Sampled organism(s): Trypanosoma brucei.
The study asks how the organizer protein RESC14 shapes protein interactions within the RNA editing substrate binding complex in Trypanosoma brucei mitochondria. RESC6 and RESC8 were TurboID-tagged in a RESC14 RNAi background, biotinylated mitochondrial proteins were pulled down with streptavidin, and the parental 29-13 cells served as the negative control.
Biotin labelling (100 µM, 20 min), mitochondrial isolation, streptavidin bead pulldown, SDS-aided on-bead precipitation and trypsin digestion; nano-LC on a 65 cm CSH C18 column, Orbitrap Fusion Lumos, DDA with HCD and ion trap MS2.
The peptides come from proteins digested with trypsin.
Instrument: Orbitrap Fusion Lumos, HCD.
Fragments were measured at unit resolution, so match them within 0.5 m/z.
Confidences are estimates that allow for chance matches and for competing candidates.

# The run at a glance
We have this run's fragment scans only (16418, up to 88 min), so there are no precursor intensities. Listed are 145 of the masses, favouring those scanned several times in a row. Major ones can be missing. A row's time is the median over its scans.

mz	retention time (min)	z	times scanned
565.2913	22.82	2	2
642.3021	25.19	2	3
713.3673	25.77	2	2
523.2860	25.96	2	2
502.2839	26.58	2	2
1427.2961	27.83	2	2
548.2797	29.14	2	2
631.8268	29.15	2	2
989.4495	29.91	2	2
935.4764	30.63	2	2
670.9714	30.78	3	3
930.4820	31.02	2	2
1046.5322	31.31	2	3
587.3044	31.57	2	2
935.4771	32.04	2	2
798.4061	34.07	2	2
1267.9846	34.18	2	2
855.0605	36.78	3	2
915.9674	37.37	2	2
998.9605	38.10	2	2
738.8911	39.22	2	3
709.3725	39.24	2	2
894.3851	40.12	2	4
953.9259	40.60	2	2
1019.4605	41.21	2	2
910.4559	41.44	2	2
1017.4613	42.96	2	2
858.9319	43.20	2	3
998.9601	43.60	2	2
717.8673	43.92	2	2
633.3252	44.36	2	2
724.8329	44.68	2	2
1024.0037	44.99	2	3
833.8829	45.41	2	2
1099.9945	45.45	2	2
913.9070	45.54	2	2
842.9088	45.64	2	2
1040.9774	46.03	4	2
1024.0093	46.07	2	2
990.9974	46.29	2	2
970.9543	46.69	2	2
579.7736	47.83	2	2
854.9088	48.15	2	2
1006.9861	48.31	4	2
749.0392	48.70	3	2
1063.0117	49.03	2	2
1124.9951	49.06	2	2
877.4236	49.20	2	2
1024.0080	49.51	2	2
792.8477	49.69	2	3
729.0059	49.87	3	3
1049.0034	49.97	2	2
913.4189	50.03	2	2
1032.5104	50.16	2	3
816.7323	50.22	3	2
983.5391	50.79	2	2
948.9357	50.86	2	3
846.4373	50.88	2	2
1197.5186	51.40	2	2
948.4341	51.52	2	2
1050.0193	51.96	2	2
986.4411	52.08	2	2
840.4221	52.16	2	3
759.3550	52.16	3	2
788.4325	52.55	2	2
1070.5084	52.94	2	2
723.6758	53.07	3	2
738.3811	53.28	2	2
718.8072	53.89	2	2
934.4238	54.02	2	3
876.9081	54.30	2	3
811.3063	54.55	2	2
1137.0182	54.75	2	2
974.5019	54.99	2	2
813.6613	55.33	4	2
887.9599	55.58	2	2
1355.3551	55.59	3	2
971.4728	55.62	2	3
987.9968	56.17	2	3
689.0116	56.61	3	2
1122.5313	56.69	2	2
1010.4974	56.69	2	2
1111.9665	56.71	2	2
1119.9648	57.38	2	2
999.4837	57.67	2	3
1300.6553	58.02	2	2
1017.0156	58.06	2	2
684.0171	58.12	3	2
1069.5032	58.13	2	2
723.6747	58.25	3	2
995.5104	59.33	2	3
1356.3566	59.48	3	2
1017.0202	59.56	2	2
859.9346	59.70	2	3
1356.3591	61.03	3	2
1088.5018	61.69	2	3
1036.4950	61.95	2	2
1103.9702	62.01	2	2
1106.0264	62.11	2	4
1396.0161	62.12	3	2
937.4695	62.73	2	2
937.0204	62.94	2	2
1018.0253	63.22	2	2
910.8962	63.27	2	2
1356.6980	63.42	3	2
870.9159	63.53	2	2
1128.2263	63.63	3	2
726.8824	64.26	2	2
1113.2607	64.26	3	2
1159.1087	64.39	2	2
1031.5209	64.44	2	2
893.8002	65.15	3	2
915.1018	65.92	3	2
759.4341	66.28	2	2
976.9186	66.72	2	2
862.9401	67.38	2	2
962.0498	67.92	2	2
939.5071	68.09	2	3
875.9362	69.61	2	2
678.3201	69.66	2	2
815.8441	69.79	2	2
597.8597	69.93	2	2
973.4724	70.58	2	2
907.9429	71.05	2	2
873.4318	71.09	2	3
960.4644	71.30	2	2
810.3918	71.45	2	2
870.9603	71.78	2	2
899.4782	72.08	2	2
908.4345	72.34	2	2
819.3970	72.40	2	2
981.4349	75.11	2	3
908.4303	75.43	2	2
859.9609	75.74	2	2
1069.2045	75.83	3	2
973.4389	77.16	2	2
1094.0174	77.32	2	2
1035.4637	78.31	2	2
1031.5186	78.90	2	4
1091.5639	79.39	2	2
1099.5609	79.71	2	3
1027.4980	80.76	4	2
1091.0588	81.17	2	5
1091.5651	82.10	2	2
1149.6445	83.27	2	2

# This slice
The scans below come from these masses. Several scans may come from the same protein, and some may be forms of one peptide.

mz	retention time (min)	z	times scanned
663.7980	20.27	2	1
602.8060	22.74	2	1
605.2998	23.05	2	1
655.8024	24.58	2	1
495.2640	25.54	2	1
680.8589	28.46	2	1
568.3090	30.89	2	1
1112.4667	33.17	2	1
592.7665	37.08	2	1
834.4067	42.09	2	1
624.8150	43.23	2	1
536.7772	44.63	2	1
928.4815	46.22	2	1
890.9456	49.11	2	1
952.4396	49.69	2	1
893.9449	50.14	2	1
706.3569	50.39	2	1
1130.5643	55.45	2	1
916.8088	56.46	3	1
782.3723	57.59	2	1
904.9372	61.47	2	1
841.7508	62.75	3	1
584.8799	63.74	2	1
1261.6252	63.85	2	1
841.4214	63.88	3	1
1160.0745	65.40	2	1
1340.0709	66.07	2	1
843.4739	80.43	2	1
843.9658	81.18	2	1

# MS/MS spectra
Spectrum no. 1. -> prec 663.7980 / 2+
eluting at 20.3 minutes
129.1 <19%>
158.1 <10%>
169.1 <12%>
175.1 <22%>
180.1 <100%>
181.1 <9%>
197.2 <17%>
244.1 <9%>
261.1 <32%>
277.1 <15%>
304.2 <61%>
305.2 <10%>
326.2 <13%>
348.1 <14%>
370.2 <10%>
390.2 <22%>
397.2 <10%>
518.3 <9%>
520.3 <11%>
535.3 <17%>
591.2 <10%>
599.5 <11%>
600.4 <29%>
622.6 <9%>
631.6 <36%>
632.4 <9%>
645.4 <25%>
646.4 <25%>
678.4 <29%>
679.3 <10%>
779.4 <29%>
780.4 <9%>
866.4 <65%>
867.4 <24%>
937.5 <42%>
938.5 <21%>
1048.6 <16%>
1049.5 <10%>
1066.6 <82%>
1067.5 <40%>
Possible identities:
#1 LM[Oxidation]EASTGTTDER - 99%
Protein: Uncharacterized protein (Tb09.160.0470, Q38FZ3)
Fragment matches:
158.1 y1-NH3
175.1 y1
244.1 b2-NH3
261.1 b2
304.2 y2
390.2 b3
520.3 y4
678.4 y6
679.3 y6 13C
779.4 y7
780.4 y7 13C
866.4 y8
867.4 y8 13C
937.5 y9
938.5 y9 13C
1048.6 y10-H2O
1049.5 y10-H2O 13C
1066.6 y10
1067.5 y10 13C

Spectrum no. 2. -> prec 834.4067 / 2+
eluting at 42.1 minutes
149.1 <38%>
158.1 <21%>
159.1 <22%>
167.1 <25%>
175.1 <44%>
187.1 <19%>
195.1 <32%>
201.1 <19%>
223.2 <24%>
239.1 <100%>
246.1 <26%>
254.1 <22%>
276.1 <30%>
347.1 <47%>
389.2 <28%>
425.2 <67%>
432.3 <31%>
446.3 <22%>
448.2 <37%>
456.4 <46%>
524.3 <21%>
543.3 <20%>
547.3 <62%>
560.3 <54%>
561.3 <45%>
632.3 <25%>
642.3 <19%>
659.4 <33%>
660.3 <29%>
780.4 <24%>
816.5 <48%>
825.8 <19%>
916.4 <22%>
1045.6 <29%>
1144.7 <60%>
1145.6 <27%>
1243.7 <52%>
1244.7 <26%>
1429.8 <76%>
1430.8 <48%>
Possible identities:
#1 THWVVEESEDIAPR - 99%
Protein: Uncharacterized protein (Tb11.12.0004, Q384F9)
Fragment matches:
158.1 y1-NH3
159.1 imm. W
175.1 y1
239.1 b2
425.2 b3
456.4 y4
524.3 b4
825.8 p-H2O^2
916.4 y8
1045.6 y9
1144.7 y10
1145.6 y10 13C
1243.7 y11
1244.7 y11 13C
1429.8 y12
1430.8 y12 13C

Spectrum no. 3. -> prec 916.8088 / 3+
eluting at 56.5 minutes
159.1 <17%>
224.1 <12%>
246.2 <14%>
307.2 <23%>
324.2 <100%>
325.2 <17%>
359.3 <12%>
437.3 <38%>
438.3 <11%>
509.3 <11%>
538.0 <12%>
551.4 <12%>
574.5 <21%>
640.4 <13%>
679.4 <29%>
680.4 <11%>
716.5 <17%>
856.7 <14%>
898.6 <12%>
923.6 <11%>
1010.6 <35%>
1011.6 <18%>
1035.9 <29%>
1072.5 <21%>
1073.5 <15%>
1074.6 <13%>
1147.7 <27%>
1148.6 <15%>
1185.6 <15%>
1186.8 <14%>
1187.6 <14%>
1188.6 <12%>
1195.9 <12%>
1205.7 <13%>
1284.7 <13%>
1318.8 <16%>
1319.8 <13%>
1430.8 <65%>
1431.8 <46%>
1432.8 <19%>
Possible identities:
#1 WHLNQPGTGTLLPWHSYNTADLVK - 90%
Protein: Large ribosomal subunit protein uL15/eL18 domain-containing protein (Tb05.6E7.1030, Q57U68)
Fragment matches:
159.1 imm. W
246.2 y2
307.2 b2-NH3
324.2 b2
359.3 y3
437.3 b3
438.3 b3 13C
551.4 b4
679.4 b5
680.4 b5 13C
923.6 y8
1010.6 y9
1011.6 y9 13C
1035.9 y19^2
1147.7 y10
1148.6 y10 13C
1187.6 b11-H2O
1195.9 b21^2
1205.7 b11
1318.8 b12
1319.8 b12 13C
1430.8 y12
1431.8 y12 13C

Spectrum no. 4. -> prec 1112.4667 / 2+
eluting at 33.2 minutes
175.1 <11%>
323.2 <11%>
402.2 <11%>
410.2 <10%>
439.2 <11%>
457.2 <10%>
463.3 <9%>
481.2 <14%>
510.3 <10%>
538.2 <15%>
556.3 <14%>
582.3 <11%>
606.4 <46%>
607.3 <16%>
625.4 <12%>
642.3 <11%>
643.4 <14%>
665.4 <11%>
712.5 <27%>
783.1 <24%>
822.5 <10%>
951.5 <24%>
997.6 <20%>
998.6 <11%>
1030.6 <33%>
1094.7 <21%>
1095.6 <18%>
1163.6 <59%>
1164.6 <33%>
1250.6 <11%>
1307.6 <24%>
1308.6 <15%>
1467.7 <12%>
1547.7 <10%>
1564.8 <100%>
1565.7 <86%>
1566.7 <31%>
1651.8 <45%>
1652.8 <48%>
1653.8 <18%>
Possible identities:
#1 GNTGGSVSPC[Carbamidomethyl]GSPDETDSGTWR - 90%
Protein: Uncharacterized protein (Tb11.01.6320, Q381W5)
Fragment matches:
175.1 y1
457.2 b6-NH3
556.3 b7-NH3
606.4 y5
607.3 y5 13C
642.3 b8-H2O
643.4 b8-NH3
783.1 y14^2
822.5 y7
951.5 y8
1163.6 y10
1164.6 y10 13C
1250.6 y11
1307.6 y12
1308.6 y12 13C
1467.7 y13
1547.7 y14-NH3
1564.8 y14
1565.7 y14 13C
1651.8 y15
1652.8 y15 13C

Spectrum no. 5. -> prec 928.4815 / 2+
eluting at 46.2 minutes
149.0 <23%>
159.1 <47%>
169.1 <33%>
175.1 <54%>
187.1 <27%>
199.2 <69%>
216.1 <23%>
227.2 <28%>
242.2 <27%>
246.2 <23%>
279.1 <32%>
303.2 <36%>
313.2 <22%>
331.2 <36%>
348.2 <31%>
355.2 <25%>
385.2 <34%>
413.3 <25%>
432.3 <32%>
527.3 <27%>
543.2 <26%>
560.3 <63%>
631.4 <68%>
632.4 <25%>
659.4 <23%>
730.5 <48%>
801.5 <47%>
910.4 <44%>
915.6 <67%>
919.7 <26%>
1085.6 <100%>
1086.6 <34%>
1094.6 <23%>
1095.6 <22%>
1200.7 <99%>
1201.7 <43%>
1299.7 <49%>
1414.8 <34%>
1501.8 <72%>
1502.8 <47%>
Possible identities:
#1 LIQSDVDGLNAVAQEQR - 99%
Protein: Cyclic nucleotide-binding domain-containing protein (Tb03.48K5.800, Q582N5)
Fragment matches:
175.1 y1
199.2 a2
227.2 b2
303.2 y2
355.2 b3
432.3 y3
543.2 y4-NH3 or y10^2
560.3 y4
631.4 y5
632.4 y5 13C
730.5 y6
801.5 y7
915.6 y8
919.7 p-H2O^2
1085.6 y10
1086.6 y10 13C
1200.7 y11
1201.7 y11 13C
1299.7 y12
1414.8 y13
1501.8 y14
1502.8 y14 13C

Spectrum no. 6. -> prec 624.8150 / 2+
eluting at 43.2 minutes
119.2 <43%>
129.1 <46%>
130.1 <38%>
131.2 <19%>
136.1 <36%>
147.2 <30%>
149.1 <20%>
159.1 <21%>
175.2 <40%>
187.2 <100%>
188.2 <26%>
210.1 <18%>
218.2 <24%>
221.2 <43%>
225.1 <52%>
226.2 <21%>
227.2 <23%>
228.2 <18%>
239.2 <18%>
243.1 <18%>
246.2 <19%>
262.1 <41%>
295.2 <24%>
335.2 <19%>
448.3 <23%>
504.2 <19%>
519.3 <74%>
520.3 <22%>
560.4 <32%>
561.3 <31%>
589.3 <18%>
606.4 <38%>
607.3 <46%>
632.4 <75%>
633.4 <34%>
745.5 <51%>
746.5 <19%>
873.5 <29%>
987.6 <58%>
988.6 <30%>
Possible identities:
#1 TC[Carbamidomethyl]NQLIALC[Carbamidomethyl]R - 99%
Protein: Kinetoplast polyadenylation/uridylation factor 2 (Tb11.01.5980, Q381Z9)
Fragment matches:
175.2 y1
262.1 b2
335.2 y2
448.3 y3
504.2 b4
519.3 y4
520.3 y4 13C
589.3 a5
632.4 y5
633.4 y5 13C
745.5 y6
746.5 y6 13C
873.5 y7
987.6 y8
988.6 y8 13C

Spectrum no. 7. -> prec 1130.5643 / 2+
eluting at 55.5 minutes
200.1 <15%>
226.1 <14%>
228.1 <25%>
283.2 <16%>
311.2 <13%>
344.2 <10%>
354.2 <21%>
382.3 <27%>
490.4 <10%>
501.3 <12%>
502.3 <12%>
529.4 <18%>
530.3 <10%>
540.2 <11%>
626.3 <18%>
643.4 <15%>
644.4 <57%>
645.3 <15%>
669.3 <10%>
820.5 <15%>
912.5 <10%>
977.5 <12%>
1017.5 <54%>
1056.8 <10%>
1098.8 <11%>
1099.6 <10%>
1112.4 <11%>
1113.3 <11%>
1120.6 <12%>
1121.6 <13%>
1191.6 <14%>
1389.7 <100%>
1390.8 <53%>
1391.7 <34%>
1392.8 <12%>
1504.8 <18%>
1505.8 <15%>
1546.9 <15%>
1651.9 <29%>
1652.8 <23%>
Possible identities:
#1 NIPGAGVFDPTASNVTSLESQR - 90%
Protein: Cyclic nucleotide-binding domain-containing protein (Tb03.48K5.800, Q582N5)
Fragment matches:
200.1 a2
228.1 b2
354.2 a4
382.3 b4
501.3 y4-H2O
820.5 y7
1017.5 y20^2
1120.6 y10
1121.6 p-H2O^2
1191.6 y11
1389.7 y13
1390.8 y13 13C
1504.8 y14
1505.8 y14 13C
1651.9 y15
1652.8 y15 13C

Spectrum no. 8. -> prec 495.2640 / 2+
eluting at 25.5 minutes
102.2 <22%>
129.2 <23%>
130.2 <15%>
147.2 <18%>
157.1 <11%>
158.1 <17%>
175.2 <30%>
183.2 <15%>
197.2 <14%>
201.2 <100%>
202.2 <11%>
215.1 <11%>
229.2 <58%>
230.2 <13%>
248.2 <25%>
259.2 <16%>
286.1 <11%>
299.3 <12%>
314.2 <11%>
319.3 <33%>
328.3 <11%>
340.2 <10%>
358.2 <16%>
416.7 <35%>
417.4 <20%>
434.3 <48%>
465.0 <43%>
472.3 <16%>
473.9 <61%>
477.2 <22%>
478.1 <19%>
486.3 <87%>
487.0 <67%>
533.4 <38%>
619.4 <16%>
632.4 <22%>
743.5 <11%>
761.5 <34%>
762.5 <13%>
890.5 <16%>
Possible identities:
#1 VEEVVDATK - 99%
Protein: Uncharacterized protein (Tb11.01.6320, Q381W5)
Fragment matches:
129.2 y1-H2O
147.2 y1
201.2 a2
229.2 b2
248.2 y2
319.3 y3
340.2 b3-H2O
358.2 b3
434.3 y4
486.3 p-H2O^2
533.4 y5
632.4 y6
761.5 y7
762.5 y7 13C
890.5 y8

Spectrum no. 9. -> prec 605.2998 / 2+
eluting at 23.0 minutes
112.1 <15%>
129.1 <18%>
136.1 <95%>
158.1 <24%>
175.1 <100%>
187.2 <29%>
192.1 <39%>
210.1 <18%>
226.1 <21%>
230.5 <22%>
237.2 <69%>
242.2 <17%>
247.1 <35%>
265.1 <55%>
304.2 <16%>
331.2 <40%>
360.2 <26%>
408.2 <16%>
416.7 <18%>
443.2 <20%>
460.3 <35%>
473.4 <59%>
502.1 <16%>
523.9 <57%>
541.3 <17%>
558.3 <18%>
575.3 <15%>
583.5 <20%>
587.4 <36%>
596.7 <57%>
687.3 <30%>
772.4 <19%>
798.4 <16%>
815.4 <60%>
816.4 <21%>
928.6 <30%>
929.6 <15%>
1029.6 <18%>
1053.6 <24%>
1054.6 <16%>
Possible identities:
#1 YTIQEDERR - 99%
Protein: RING-type domain-containing protein (Tb10.61.0560, Q387T9)
Fragment matches:
158.1 y1-NH3
175.1 y1
237.2 a2
247.1 b2-H2O
265.1 b2
331.2 y2
360.2 b3-H2O
416.7 y6^2
443.2 y3-NH3
460.3 y3
473.4 y7^2
523.9 y8^2
558.3 y4-NH3
575.3 y4
596.7 p-H2O^2
1029.6 y8-NH3

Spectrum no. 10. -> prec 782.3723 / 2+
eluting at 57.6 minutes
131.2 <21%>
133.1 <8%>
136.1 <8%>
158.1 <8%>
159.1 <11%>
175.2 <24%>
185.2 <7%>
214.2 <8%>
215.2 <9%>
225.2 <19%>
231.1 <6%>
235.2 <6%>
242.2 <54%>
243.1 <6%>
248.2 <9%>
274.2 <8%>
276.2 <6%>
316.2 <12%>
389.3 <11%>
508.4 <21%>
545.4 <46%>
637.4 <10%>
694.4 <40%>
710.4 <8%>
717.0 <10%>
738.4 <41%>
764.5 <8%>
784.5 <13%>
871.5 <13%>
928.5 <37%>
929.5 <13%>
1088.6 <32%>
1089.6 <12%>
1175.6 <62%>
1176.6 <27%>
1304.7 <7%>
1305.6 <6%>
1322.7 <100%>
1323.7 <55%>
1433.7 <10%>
Possible identities:
#1 IQFSC[Carbamidomethyl]GSFESFVR - 99%
Protein: Uncharacterized protein (Tb07.26A24.90, Q57XA7)
Fragment matches:
158.1 y1-NH3
175.2 y1
214.2 a2
225.2 b2-NH3
242.2 b2
274.2 y2
389.3 b3
508.4 y4
637.4 y5
717.0 y12-H2O^2
784.5 y6
871.5 y7
928.5 y8
929.5 y8 13C
1088.6 y9
1089.6 y9 13C
1175.6 y10
1176.6 y10 13C
1304.7 y11-H2O
1322.7 y11
1323.7 y11 13C
1433.7 y12-NH3

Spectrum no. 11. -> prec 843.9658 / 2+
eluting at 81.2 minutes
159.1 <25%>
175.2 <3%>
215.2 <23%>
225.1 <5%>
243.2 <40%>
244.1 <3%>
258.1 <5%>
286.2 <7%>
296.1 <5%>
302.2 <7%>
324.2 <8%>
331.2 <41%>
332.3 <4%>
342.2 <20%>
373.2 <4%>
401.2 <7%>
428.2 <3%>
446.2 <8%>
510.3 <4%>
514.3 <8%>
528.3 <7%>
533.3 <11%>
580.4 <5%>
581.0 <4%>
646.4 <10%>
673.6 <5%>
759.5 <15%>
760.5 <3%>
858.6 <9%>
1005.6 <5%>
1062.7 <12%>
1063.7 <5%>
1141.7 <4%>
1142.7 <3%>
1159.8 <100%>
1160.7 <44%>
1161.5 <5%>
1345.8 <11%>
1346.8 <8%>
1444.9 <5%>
Possible identities:
#1 EIVWPGFVLISN[Deamidated]GVR - 95%
Protein: Large ribosomal subunit protein uL15/eL18 domain-containing protein (Tb05.6E7.1030, Q57U68)
Fragment matches:
159.1 imm. W
175.2 y1
215.2 a2
225.1 b2-H2O
243.2 b2
324.2 b3-H2O
331.2 y3
342.2 b3
428.2 y4-H2O
446.2 y4
510.3 b4-H2O
528.3 b4
533.3 y5
580.4 y11^2
646.4 y6
673.6 y12^2
759.5 y7
760.5 y7 13C
858.6 y8
1005.6 y9
1062.7 y10
1063.7 y10 13C
1141.7 y11-H2O
1159.8 y11
1160.7 y11 13C
1345.8 y12
1346.8 y12 13C
1444.9 y13

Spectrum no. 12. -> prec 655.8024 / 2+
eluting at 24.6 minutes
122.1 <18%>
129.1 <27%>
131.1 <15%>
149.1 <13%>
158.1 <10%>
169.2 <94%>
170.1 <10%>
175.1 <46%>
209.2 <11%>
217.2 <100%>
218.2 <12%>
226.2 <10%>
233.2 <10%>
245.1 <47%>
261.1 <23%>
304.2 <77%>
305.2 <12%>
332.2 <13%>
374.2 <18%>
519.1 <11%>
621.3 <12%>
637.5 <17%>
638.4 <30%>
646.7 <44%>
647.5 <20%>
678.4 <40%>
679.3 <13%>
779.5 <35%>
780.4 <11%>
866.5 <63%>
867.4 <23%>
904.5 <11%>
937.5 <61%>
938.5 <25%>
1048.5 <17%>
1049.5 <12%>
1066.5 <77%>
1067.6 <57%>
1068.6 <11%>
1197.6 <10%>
Against scan 1, this peptide measures about 15.99 Da lighter. The peaks in common include that scan's y1, y2, y6, y7, y8, y9 and y10. Moved by the same mass: scan 1's b2 to 245.1, b3 to 374.2.
Possible identities:
#1 LMEASTGTTDER - 99%
Protein: Uncharacterized protein (Tb09.160.0470, Q38FZ3)
Fragment matches:
158.1 y1-NH3
175.1 y1
217.2 a2
245.1 b2
304.2 y2
374.2 b3
621.3 y5
646.7 p-H2O^2
678.4 y6
679.3 y6 13C
779.5 y7
780.4 y7 13C
866.5 y8
867.4 y8 13C
937.5 y9
938.5 y9 13C
1048.5 y10-H2O
1066.5 y10
1067.6 y10 13C
1197.6 y11

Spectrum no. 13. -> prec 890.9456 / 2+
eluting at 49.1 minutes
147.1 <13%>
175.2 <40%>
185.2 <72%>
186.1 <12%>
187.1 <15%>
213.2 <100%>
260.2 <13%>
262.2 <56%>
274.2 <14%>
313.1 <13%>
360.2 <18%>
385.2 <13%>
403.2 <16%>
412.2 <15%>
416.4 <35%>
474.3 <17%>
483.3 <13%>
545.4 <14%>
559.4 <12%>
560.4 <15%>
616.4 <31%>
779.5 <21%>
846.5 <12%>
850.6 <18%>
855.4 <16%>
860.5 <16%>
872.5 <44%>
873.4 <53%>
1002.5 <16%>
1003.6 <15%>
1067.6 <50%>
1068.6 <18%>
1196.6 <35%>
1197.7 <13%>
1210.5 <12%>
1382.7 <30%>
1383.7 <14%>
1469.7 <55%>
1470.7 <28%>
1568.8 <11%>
Possible identities:
#1 LVVSGEEGC[Carbamidomethyl]AYAEGVLK - 99%
Protein: Uncharacterized protein (Tb09.160.0470, Q38FZ3)
Fragment matches:
147.1 y1
185.2 a2
213.2 b2
260.2 y2
416.4 y4
545.4 y5
616.4 y6
779.5 y7
850.6 y8
1002.5 b10
1067.6 y10
1068.6 y10 13C
1196.6 y11
1197.7 y11 13C
1382.7 y13
1383.7 y13 13C
1469.7 y14
1470.7 y14 13C
1568.8 y15

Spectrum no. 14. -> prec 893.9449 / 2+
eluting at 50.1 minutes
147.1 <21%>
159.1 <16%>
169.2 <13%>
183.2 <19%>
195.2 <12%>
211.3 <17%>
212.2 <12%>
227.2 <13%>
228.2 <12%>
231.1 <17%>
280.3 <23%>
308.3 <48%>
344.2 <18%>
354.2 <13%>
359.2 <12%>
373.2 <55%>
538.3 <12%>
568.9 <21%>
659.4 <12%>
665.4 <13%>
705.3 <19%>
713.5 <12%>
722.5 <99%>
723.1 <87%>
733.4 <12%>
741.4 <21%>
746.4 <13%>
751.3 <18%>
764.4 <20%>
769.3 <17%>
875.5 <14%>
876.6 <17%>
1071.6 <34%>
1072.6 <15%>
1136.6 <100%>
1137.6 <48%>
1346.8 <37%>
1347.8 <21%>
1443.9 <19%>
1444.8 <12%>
Possible identities:
#1 DDLPPIPTTATYEPEK - 99%
Protein: pyruvate dehydrogenase (acetyl-transferring) (Tb10.389.0890, Q388X3)
Fragment matches:
147.1 y1
231.1 b2
344.2 b3
373.2 y3
538.3 b5
568.9 y10^2
665.4 y5
713.5 y13-H2O^2
722.5 y13^2
1136.6 y10
1137.6 y10 13C
1346.8 y12
1347.8 y12 13C
1443.9 y13
1444.8 y13 13C

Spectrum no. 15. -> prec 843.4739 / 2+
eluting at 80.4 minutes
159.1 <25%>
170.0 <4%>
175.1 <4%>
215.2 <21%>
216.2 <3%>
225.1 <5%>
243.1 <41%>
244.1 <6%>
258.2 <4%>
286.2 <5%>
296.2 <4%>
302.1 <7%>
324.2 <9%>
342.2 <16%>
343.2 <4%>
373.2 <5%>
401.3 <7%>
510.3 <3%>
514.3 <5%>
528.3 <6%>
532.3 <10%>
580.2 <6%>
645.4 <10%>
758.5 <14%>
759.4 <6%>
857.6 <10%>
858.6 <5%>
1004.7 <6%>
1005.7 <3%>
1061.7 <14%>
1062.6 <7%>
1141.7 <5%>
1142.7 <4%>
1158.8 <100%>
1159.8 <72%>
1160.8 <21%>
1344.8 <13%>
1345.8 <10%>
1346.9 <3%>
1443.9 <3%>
Against scan 11, the neutral mass is about 0.98 Da lighter. Shared peaks include scan 11's b2, b3, b4, y1 and y11^2.
Possible identities:
#1 EIVWPGFVLISNGVR - 99%
Protein: Large ribosomal subunit protein uL15/eL18 domain-containing protein (Tb05.6E7.1030, Q57U68)
Fragment matches:
159.1 imm. W
175.1 y1
215.2 a2
225.1 b2-H2O
243.1 b2
324.2 b3-H2O
342.2 b3
510.3 b4-H2O
514.3 y5-H2O
528.3 b4
532.3 y5
580.2 y11^2
645.4 y6
758.5 y7
759.4 y7 13C
857.6 y8
858.6 y8 13C
1004.7 y9
1005.7 y9 13C
1061.7 y10
1062.6 y10 13C
1141.7 y11-NH3
1142.7 y11-NH3 13C
1158.8 y11
1159.8 y11 13C
1344.8 y12
1345.8 y12 13C
1443.9 y13

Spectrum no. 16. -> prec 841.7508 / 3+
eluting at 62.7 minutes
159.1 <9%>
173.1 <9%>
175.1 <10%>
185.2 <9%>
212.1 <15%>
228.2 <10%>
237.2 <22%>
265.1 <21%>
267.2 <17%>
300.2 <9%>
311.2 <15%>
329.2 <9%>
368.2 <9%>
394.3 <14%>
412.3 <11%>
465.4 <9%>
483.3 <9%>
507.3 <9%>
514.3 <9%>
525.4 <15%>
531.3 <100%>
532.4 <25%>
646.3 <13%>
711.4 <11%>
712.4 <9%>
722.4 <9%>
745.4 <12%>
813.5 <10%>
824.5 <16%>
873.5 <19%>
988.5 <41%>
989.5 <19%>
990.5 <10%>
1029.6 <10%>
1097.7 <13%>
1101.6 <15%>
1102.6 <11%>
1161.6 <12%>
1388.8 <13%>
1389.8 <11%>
Possible identities:
#1 TYLSFAGAEPNVTALN[Deamidated]GAVDPMQR - 90%
Protein: Uncharacterized protein (Tb11.47.0020, Q387C3)
Fragment matches:
175.1 y1
237.2 a2
265.1 b2
465.4 b4
514.3 y4-NH3
531.3 y4
532.4 y4 13C
646.3 y5
722.4 b7-H2O
745.4 y6
873.5 y8
988.5 y9
989.5 y9 13C
1101.6 y10
1102.6 y10 13C

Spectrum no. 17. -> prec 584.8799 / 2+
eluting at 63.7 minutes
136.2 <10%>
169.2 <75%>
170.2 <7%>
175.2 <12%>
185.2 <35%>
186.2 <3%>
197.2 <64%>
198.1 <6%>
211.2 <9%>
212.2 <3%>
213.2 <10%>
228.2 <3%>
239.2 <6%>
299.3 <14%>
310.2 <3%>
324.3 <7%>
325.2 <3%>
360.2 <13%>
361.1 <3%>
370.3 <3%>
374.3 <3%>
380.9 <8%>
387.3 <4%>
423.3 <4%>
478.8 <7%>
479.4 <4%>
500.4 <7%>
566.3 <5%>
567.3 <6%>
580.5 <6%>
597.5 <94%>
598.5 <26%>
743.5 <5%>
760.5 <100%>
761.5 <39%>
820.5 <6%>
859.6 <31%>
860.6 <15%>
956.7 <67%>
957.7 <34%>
Possible identities:
#1 VLPVYPLLVR - 99%
Protein: Uncharacterized protein (Tb11.47.0020, Q387C3)
Fragment matches:
136.2 imm. Y
175.2 y1
185.2 a2
213.2 b2
299.3 y5^2
310.2 b3
370.3 y3-NH3
380.9 y6^2
387.3 y3
478.8 y8^2
500.4 y4
580.5 y5-NH3
597.5 y5
598.5 y5 13C
743.5 y6-NH3
760.5 y6
761.5 y6 13C
859.6 y7
860.6 y7 13C
956.7 y8
957.7 y8 13C

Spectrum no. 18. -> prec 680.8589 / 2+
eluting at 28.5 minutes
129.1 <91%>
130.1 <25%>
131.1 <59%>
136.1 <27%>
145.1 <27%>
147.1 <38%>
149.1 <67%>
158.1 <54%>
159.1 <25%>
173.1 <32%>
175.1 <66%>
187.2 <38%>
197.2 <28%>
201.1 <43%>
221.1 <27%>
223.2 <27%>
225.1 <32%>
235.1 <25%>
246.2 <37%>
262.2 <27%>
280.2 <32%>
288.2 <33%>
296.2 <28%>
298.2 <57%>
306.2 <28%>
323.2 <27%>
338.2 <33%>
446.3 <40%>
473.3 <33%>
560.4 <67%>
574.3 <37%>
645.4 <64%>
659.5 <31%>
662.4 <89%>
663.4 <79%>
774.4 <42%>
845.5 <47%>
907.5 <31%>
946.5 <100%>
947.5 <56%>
Possible identities:
#1 LTTVTAEATGPSGR - 99%
Protein: Cyclic nucleotide-binding domain-containing protein (Tb03.48K5.800, Q582N5)
Fragment matches:
175.1 y1
187.2 a2
197.2 b2-H2O
288.2 a3
298.2 b3-H2O
323.2 y7^2
473.3 y5
574.3 y6
645.4 y7
774.4 y8
845.5 y9
946.5 y10
947.5 y10 13C

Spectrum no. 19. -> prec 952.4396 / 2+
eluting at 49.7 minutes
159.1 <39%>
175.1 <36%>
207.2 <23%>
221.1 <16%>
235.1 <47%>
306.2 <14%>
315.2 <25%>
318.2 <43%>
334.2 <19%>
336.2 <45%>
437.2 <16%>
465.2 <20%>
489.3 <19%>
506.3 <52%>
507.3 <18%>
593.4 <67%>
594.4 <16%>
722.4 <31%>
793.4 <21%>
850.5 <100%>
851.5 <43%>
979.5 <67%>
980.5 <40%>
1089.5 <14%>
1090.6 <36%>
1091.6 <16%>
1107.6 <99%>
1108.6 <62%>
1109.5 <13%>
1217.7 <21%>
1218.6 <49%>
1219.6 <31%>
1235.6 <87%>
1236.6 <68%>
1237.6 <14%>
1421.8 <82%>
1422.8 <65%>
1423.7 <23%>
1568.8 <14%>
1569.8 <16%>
Possible identities:
#1 YATFWQQEGAESPAYR - 99%
Protein: Uncharacterized protein (Tb09.160.0470, Q38FZ3)
Fragment matches:
159.1 imm. W
175.1 y1
207.2 a2
235.1 b2
318.2 b3-H2O
336.2 b3
465.2 b4-H2O
489.3 y4-NH3
506.3 y4
507.3 y4 13C
593.4 y5
594.4 y5 13C
722.4 y6
793.4 y7
850.5 y8
851.5 y8 13C
979.5 y9
980.5 y9 13C
1089.5 y10-H2O
1090.6 y10-NH3
1091.6 y10-NH3 13C
1107.6 y10
1108.6 y10 13C
1217.7 y11-H2O
1218.6 y11-NH3
1219.6 y11-NH3 13C
1235.6 y11
1236.6 y11 13C
1421.8 y12
1422.8 y12 13C
1568.8 y13
1569.8 y13 13C

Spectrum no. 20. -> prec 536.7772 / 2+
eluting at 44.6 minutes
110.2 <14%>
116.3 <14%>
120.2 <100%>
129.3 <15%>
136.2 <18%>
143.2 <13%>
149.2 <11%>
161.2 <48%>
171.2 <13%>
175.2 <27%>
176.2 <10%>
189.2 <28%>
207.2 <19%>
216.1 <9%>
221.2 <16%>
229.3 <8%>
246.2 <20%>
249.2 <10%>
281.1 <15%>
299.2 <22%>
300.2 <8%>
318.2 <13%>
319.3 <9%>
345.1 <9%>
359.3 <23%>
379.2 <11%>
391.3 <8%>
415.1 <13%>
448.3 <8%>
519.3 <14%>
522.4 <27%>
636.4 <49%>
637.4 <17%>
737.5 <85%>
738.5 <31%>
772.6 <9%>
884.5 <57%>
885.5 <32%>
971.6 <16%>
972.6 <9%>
Possible identities:
#1 TSFTNYLAR - 99%
Protein: Uncharacterized protein (Tb09.160.0470, Q38FZ3)
Fragment matches:
120.2 imm. F
136.2 imm. Y
161.2 a2
171.2 b2-H2O
175.2 y1
189.2 b2
229.3 y2-NH3
246.2 y2
318.2 b3-H2O
359.3 y3
522.4 y4
636.4 y5
637.4 y5 13C
737.5 y6
738.5 y6 13C
884.5 y7
885.5 y7 13C
971.6 y8
972.6 y8 13C

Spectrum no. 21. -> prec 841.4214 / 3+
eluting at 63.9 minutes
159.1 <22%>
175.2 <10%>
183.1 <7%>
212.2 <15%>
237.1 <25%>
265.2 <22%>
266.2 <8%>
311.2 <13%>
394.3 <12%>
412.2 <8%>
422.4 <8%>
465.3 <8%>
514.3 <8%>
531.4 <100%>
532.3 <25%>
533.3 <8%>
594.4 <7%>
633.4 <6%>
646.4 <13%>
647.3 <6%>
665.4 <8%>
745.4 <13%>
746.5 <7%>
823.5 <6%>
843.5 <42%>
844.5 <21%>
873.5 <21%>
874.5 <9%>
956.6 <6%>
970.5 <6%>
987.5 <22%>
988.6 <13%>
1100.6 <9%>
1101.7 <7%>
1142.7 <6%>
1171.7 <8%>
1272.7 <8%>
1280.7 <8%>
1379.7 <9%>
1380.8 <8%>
Against scan 16, this peptide measures about 0.99 Da lighter. The peaks in common include scan 16's b2, b4, y1, y4, y5, y6 and y8.
Possible identities:
#1 TYLSFAGAEPNVTALNGAVDPMQR - 90%
Protein: Uncharacterized protein (Tb11.47.0020, Q387C3)
Fragment matches:
175.2 y1
237.1 a2
265.2 b2
465.3 b4
514.3 y4-NH3
531.4 y4
532.3 y4 13C
594.4 b5-H2O
646.4 y5
647.3 y5 13C
665.4 b6-H2O
745.4 y6
746.5 y6 13C
873.5 y8
874.5 y8 13C
970.5 y9-NH3
987.5 y9
988.6 y9 13C
1100.6 y10
1171.7 y11
1272.7 y12

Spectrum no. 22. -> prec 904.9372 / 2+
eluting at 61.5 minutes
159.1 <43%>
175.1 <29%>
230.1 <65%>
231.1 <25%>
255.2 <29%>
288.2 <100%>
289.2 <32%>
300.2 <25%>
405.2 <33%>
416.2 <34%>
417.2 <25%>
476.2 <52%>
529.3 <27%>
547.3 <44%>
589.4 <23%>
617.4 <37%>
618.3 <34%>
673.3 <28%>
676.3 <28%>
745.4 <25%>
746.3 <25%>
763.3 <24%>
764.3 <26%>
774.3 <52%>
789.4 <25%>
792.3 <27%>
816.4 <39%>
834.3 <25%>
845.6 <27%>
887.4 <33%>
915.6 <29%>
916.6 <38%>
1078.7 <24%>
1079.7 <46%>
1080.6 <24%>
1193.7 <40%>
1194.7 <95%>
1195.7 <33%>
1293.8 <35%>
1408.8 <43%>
Possible identities:
#1 GGSAEDVDYANLLTDIR - 90%
Protein: Kinetoplast polyadenylation/uridylation factor 2 (Tb11.01.5980, Q381Z9)
Fragment matches:
175.1 y1
255.2 b4-H2O
288.2 y2
617.4 y5
915.6 y8
1078.7 y9
1193.7 y10

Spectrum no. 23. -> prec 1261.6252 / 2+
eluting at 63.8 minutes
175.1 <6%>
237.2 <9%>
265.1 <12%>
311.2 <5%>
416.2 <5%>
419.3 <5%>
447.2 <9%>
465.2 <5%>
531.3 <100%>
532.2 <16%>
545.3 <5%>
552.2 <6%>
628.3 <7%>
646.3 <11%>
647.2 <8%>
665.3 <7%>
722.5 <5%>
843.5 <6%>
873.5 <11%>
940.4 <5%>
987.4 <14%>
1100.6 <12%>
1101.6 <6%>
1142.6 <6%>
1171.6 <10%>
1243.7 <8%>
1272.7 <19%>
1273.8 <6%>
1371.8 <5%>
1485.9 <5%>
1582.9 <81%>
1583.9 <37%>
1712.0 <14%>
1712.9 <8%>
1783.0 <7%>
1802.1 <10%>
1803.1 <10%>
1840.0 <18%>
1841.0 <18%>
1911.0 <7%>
Same neutral mass as scan 21, at another charge and at about the same time. The peaks in common include that scan's y1, y4, y5, y8, y9, y10, y11 and y12.
Possible identities:
#1 TYLSFAGAEPNVTALNGAVDPMQR - 99%
Protein: Uncharacterized protein (Tb11.47.0020, Q387C3)
Fragment matches:
175.1 y1
237.2 a2
265.1 b2
416.2 y3-H2O
447.2 b4-H2O
465.2 b4
531.3 y4
532.2 y4 13C
628.3 y5-H2O
646.3 y5
665.3 b6-H2O
722.5 b7-H2O
873.5 y8
940.4 b9
987.4 y9
1100.6 y10
1101.6 y10 13C
1171.6 y11
1272.7 y12
1273.8 y12 13C
1371.8 y13
1485.9 y14
1582.9 y15
1583.9 y15 13C
1712.0 y16
1712.9 y16 13C
1783.0 y17
1840.0 y18
1841.0 y18 13C
1911.0 y19

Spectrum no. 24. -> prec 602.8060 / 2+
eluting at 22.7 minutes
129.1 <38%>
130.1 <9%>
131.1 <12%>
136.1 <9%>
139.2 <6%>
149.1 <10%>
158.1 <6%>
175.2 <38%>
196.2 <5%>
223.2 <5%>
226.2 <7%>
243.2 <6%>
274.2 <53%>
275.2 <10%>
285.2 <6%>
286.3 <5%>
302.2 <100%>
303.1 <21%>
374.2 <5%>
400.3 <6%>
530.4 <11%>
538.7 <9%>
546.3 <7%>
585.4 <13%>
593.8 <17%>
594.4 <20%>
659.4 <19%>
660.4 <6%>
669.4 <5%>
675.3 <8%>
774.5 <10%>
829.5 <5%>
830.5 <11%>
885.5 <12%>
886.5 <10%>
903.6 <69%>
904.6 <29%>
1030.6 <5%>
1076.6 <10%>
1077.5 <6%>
Possible identities:
#1 EQ[Deamidated]DAETRAKR - 30%
#2 EQDAETRAKR with an M+1 precursor - 30%
The 1 Da shift has two readings: isotope or deamidation.
Protein: Trichohyalin, putative (Tb11.01.3320, Q383D0), if the peptide is right
Fragment matches (best match):
158.1 y1-NH3
175.2 y1
285.2 y2-H2O
530.4 y4
538.7 y9^2
546.3 a5
593.8 p-H2O^2
675.3 b6
885.5 b8-NH3
1030.6 b9

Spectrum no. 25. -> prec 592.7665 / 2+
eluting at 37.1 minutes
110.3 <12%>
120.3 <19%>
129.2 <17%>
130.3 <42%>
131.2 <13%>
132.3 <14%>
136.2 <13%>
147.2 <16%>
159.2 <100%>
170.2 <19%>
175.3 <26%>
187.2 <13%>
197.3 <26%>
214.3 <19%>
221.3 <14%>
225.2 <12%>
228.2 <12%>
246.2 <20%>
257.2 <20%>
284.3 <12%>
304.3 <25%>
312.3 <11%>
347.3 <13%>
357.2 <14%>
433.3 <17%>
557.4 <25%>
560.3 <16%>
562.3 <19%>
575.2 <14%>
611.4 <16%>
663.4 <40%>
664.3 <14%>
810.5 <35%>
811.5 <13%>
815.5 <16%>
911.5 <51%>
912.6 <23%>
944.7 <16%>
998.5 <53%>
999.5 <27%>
Possible identities:
#1 WSTFTEEER - 99%
Protein: Uncharacterized protein (Tb09.160.0470, Q38FZ3)
Fragment matches:
120.3 imm. F
175.3 y1
246.2 a2
257.2 b2-NH3
304.3 y2
347.3 a3
357.2 b3-H2O
433.3 y3
562.3 y4
663.4 y5
664.3 y5 13C
810.5 y6
811.5 y6 13C
911.5 y7
912.6 y7 13C
998.5 y8
999.5 y8 13C

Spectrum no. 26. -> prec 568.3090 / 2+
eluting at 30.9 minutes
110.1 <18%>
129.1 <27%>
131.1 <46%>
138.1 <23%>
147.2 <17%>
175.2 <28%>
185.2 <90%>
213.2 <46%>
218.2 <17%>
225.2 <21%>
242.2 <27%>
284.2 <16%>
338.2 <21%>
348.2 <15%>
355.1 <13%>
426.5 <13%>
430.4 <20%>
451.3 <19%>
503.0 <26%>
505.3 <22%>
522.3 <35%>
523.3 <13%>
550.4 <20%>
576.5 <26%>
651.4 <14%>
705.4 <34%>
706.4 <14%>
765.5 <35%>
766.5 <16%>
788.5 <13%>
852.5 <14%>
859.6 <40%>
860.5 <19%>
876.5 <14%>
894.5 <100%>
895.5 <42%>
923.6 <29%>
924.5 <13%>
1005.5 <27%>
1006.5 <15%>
Possible identities:
#1 VLAM[Oxidation]EASSIAK - 99%
Protein: Uncharacterized protein (Tb11.47.0020, Q387C3)
Fragment matches:
129.1 y1-H2O
147.2 y1
185.2 a2
213.2 b2
218.2 y2
284.2 b3
505.3 y5
576.5 y6
705.4 y7
706.4 y7 13C
852.5 y8
923.6 y9
924.5 y9 13C

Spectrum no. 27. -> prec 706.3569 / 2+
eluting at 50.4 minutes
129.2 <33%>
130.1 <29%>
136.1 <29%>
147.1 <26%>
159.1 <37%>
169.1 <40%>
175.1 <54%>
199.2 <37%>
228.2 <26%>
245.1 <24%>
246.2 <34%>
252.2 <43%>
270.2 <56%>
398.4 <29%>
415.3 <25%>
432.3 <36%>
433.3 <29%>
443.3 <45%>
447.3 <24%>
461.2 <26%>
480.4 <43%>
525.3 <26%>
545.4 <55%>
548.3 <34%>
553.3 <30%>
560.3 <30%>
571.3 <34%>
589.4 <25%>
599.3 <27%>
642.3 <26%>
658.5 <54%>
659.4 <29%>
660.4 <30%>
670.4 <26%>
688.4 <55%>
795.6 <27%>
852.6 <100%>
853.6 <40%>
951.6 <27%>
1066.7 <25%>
Possible identities:
#1 ESEDVGHLLAWR - 99%
Protein: Uncharacterized protein (Tb11.01.6710, Q381S8)
Fragment matches:
159.1 imm. W
175.1 y1
199.2 b2-H2O
398.4 y6^2
415.3 y3-NH3
432.3 y3
443.3 b4-H2O
461.2 b4
545.4 y4
560.3 b5
589.4 y10-H2O^2 or a6
599.3 b6-H2O
658.5 y5
659.4 y5 13C
795.6 y6
852.6 y7
853.6 y7 13C
951.6 y8
1066.7 y9

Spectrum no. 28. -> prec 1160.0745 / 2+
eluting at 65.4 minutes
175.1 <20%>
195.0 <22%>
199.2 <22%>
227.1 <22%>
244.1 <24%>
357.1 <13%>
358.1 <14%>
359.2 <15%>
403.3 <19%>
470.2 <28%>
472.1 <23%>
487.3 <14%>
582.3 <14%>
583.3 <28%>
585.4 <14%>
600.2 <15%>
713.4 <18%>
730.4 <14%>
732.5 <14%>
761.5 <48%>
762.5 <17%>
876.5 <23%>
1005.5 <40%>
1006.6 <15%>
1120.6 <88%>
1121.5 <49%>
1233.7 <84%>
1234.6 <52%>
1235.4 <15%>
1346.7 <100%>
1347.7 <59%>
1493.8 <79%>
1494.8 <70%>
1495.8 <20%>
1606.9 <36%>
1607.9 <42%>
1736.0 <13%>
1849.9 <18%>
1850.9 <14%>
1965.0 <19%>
Possible identities:
#1 ILQDGGELFLLDEDTQEVER - 99%
Protein: Uncharacterized protein (Tb09.160.0470, Q38FZ3)
Fragment matches:
175.1 y1
199.2 a2
227.1 b2
403.3 y3
470.2 b4
713.4 b7
761.5 y6
762.5 y6 13C
876.5 y7
1005.5 y8
1006.6 y8 13C
1120.6 y9
1121.5 y9 13C
1233.7 y10
1234.6 y10 13C
1346.7 y11
1347.7 y11 13C
1493.8 y12
1494.8 y12 13C
1606.9 y13
1607.9 y13 13C
1736.0 y14
1849.9 y16
1850.9 y16 13C
1965.0 y17

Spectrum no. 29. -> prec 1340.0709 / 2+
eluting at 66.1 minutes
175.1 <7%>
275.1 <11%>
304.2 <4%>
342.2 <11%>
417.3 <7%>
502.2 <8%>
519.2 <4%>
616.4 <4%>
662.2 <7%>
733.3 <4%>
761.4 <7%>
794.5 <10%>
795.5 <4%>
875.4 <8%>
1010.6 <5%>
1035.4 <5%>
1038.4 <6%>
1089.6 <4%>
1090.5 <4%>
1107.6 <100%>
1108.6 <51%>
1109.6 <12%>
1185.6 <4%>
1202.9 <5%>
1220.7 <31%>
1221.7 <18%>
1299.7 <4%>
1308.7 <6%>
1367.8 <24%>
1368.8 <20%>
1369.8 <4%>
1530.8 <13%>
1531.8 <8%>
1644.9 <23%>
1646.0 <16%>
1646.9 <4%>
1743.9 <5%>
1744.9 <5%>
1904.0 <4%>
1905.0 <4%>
Possible identities:
#1 NC[Carbamidomethyl]PEDC[Carbamidomethyl]C[Carbamidomethyl]VNYFLPSETFELER - 99%
Protein: Uncharacterized protein (Tb11.47.0020, Q387C3)
Fragment matches:
175.1 y1
275.1 b2
304.2 y2
417.3 y3
616.4 b5
794.5 y6
795.5 y6 13C
1010.6 y8
1035.4 b8
1089.6 y9-H2O
1107.6 y9
1108.6 y9 13C
1220.7 y10
1221.7 y10 13C
1367.8 y11
1368.8 y11 13C
1530.8 y12
1531.8 y12 13C
1644.9 y13
1646.0 y13 13C
1743.9 y14
1744.9 y14 13C
1904.0 y15
1905.0 y15 13C

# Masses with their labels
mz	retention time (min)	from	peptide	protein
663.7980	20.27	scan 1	LM[Oxidation]EASTGTTDER	Uncharacterized protein (Q38FZ3)
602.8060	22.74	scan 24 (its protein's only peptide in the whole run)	EQ[Deamidated]DAETRAKR (only a guess)	Trichohyalin, putative (Q383D0), if the peptide is right (rests on one peptide)
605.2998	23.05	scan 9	YTIQEDERR	RING-type domain-containing protein (Q387T9)
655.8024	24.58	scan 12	LMEASTGTTDER	Uncharacterized protein (Q38FZ3)
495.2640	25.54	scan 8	VEEVVDATK	Uncharacterized protein (Q381W5)
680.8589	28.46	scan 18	LTTVTAEATGPSGR	Tb03.48K5.800
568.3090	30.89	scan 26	VLAM[Oxidation]EASSIAK	Uncharacterized protein (Q387C3)
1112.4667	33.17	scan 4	GNTGGSVSPC[Carbamidomethyl]GSPDETDSGTWR	Uncharacterized protein (Q381W5)
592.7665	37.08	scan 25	WSTFTEEER	Uncharacterized protein (Q38FZ3)
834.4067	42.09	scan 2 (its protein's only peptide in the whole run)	THWVVEESEDIAPR	Uncharacterized protein (Q384F9) (rests on one peptide)
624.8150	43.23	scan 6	TC[Carbamidomethyl]NQLIALC[Carbamidomethyl]R	Kinetoplast polyadenylation/uridylation factor 2 (Q381Z9)
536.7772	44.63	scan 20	TSFTNYLAR	Uncharacterized protein (Q38FZ3)
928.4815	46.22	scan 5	LIQSDVDGLNAVAQEQR	Tb03.48K5.800
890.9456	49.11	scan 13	LVVSGEEGC[Carbamidomethyl]AYAEGVLK	Uncharacterized protein (Q38FZ3)
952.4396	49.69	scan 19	YATFWQQEGAESPAYR	Uncharacterized protein (Q38FZ3)
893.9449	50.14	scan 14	DDLPPIPTTATYEPEK	pyruvate dehydrogenase (acetyl-transferring) (Q388X3)
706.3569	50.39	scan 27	ESEDVGHLLAWR	Uncharacterized protein (Q381S8)
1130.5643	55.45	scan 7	NIPGAGVFDPTASNVTSLESQR	Tb03.48K5.800
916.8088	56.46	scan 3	WHLNQPGTGTLLPWHSYNTADLVK	Large ribosomal subunit protein uL15/eL18 domain-containing protein (Q57U68)
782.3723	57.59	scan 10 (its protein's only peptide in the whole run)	IQFSC[Carbamidomethyl]GSFESFVR	Tb07.26A24.90 (rests on one peptide)
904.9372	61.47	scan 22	GGSAEDVDYANLLTDIR	Kinetoplast polyadenylation/uridylation factor 2 (Q381Z9)
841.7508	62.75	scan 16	TYLSFAGAEPNVTALN[Deamidated]GAVDPMQR	Uncharacterized protein (Q387C3)
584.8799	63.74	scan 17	VLPVYPLLVR	Uncharacterized protein (Q387C3)
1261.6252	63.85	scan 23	TYLSFAGAEPNVTALNGAVDPMQR	Uncharacterized protein (Q387C3)
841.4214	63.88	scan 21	TYLSFAGAEPNVTALNGAVDPMQR	Uncharacterized protein (Q387C3)
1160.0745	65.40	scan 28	ILQDGGELFLLDEDTQEVER	Uncharacterized protein (Q38FZ3)
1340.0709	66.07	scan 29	NC[Carbamidomethyl]PEDC[Carbamidomethyl]C[Carbamidomethyl]VNYFLPSETFELER	Uncharacterized protein (Q387C3)
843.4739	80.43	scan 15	EIVWPGFVLISNGVR	Large ribosomal subunit protein uL15/eL18 domain-containing protein (Q57U68)
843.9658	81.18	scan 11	EIVWPGFVLISN[Deamidated]GVR	Large ribosomal subunit protein uL15/eL18 domain-containing protein (Q57U68)

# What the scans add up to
- Scans 1, 12, 13, 19, 20, 25 and 28: 6 peptides of Uncharacterized protein (Tb09.160.0470, Q38FZ3). These scans cover residues 128-157, 325-341, 596-615 and 708-723 of its 734 residues.
- Scans 3, 11 and 15: 2 peptides of Large ribosomal subunit protein uL15/eL18 domain-containing protein (Tb05.6E7.1030, Q57U68). These scans cover residues 210-224 and 345-368 of its 374 residues.
- Scans 4 and 8: 2 peptides of Uncharacterized protein (Tb11.01.6320, Q381W5). These scans cover residues 35-56 and 123-131 of its 547 residues.
- Scans 5, 7 and 18: 3 peptides of Cyclic nucleotide-binding domain-containing protein (Tb03.48K5.800, Q582N5). These scans cover residues 274-287, 1236-1252 and 1260-1281 of its 1413 residues.
- Scans 6 and 22: 2 peptides of Kinetoplast polyadenylation/uridylation factor 2 (Tb11.01.5980, Q381Z9). These scans cover residues 296-305 and 491-507 of its 643 residues.
- Scans 16, 17, 21, 23, 26 and 29: 4 peptides of Uncharacterized protein (Tb11.47.0020, Q387C3). These scans cover residues 234-257, 336-367 and 386-395 of its 398 residues.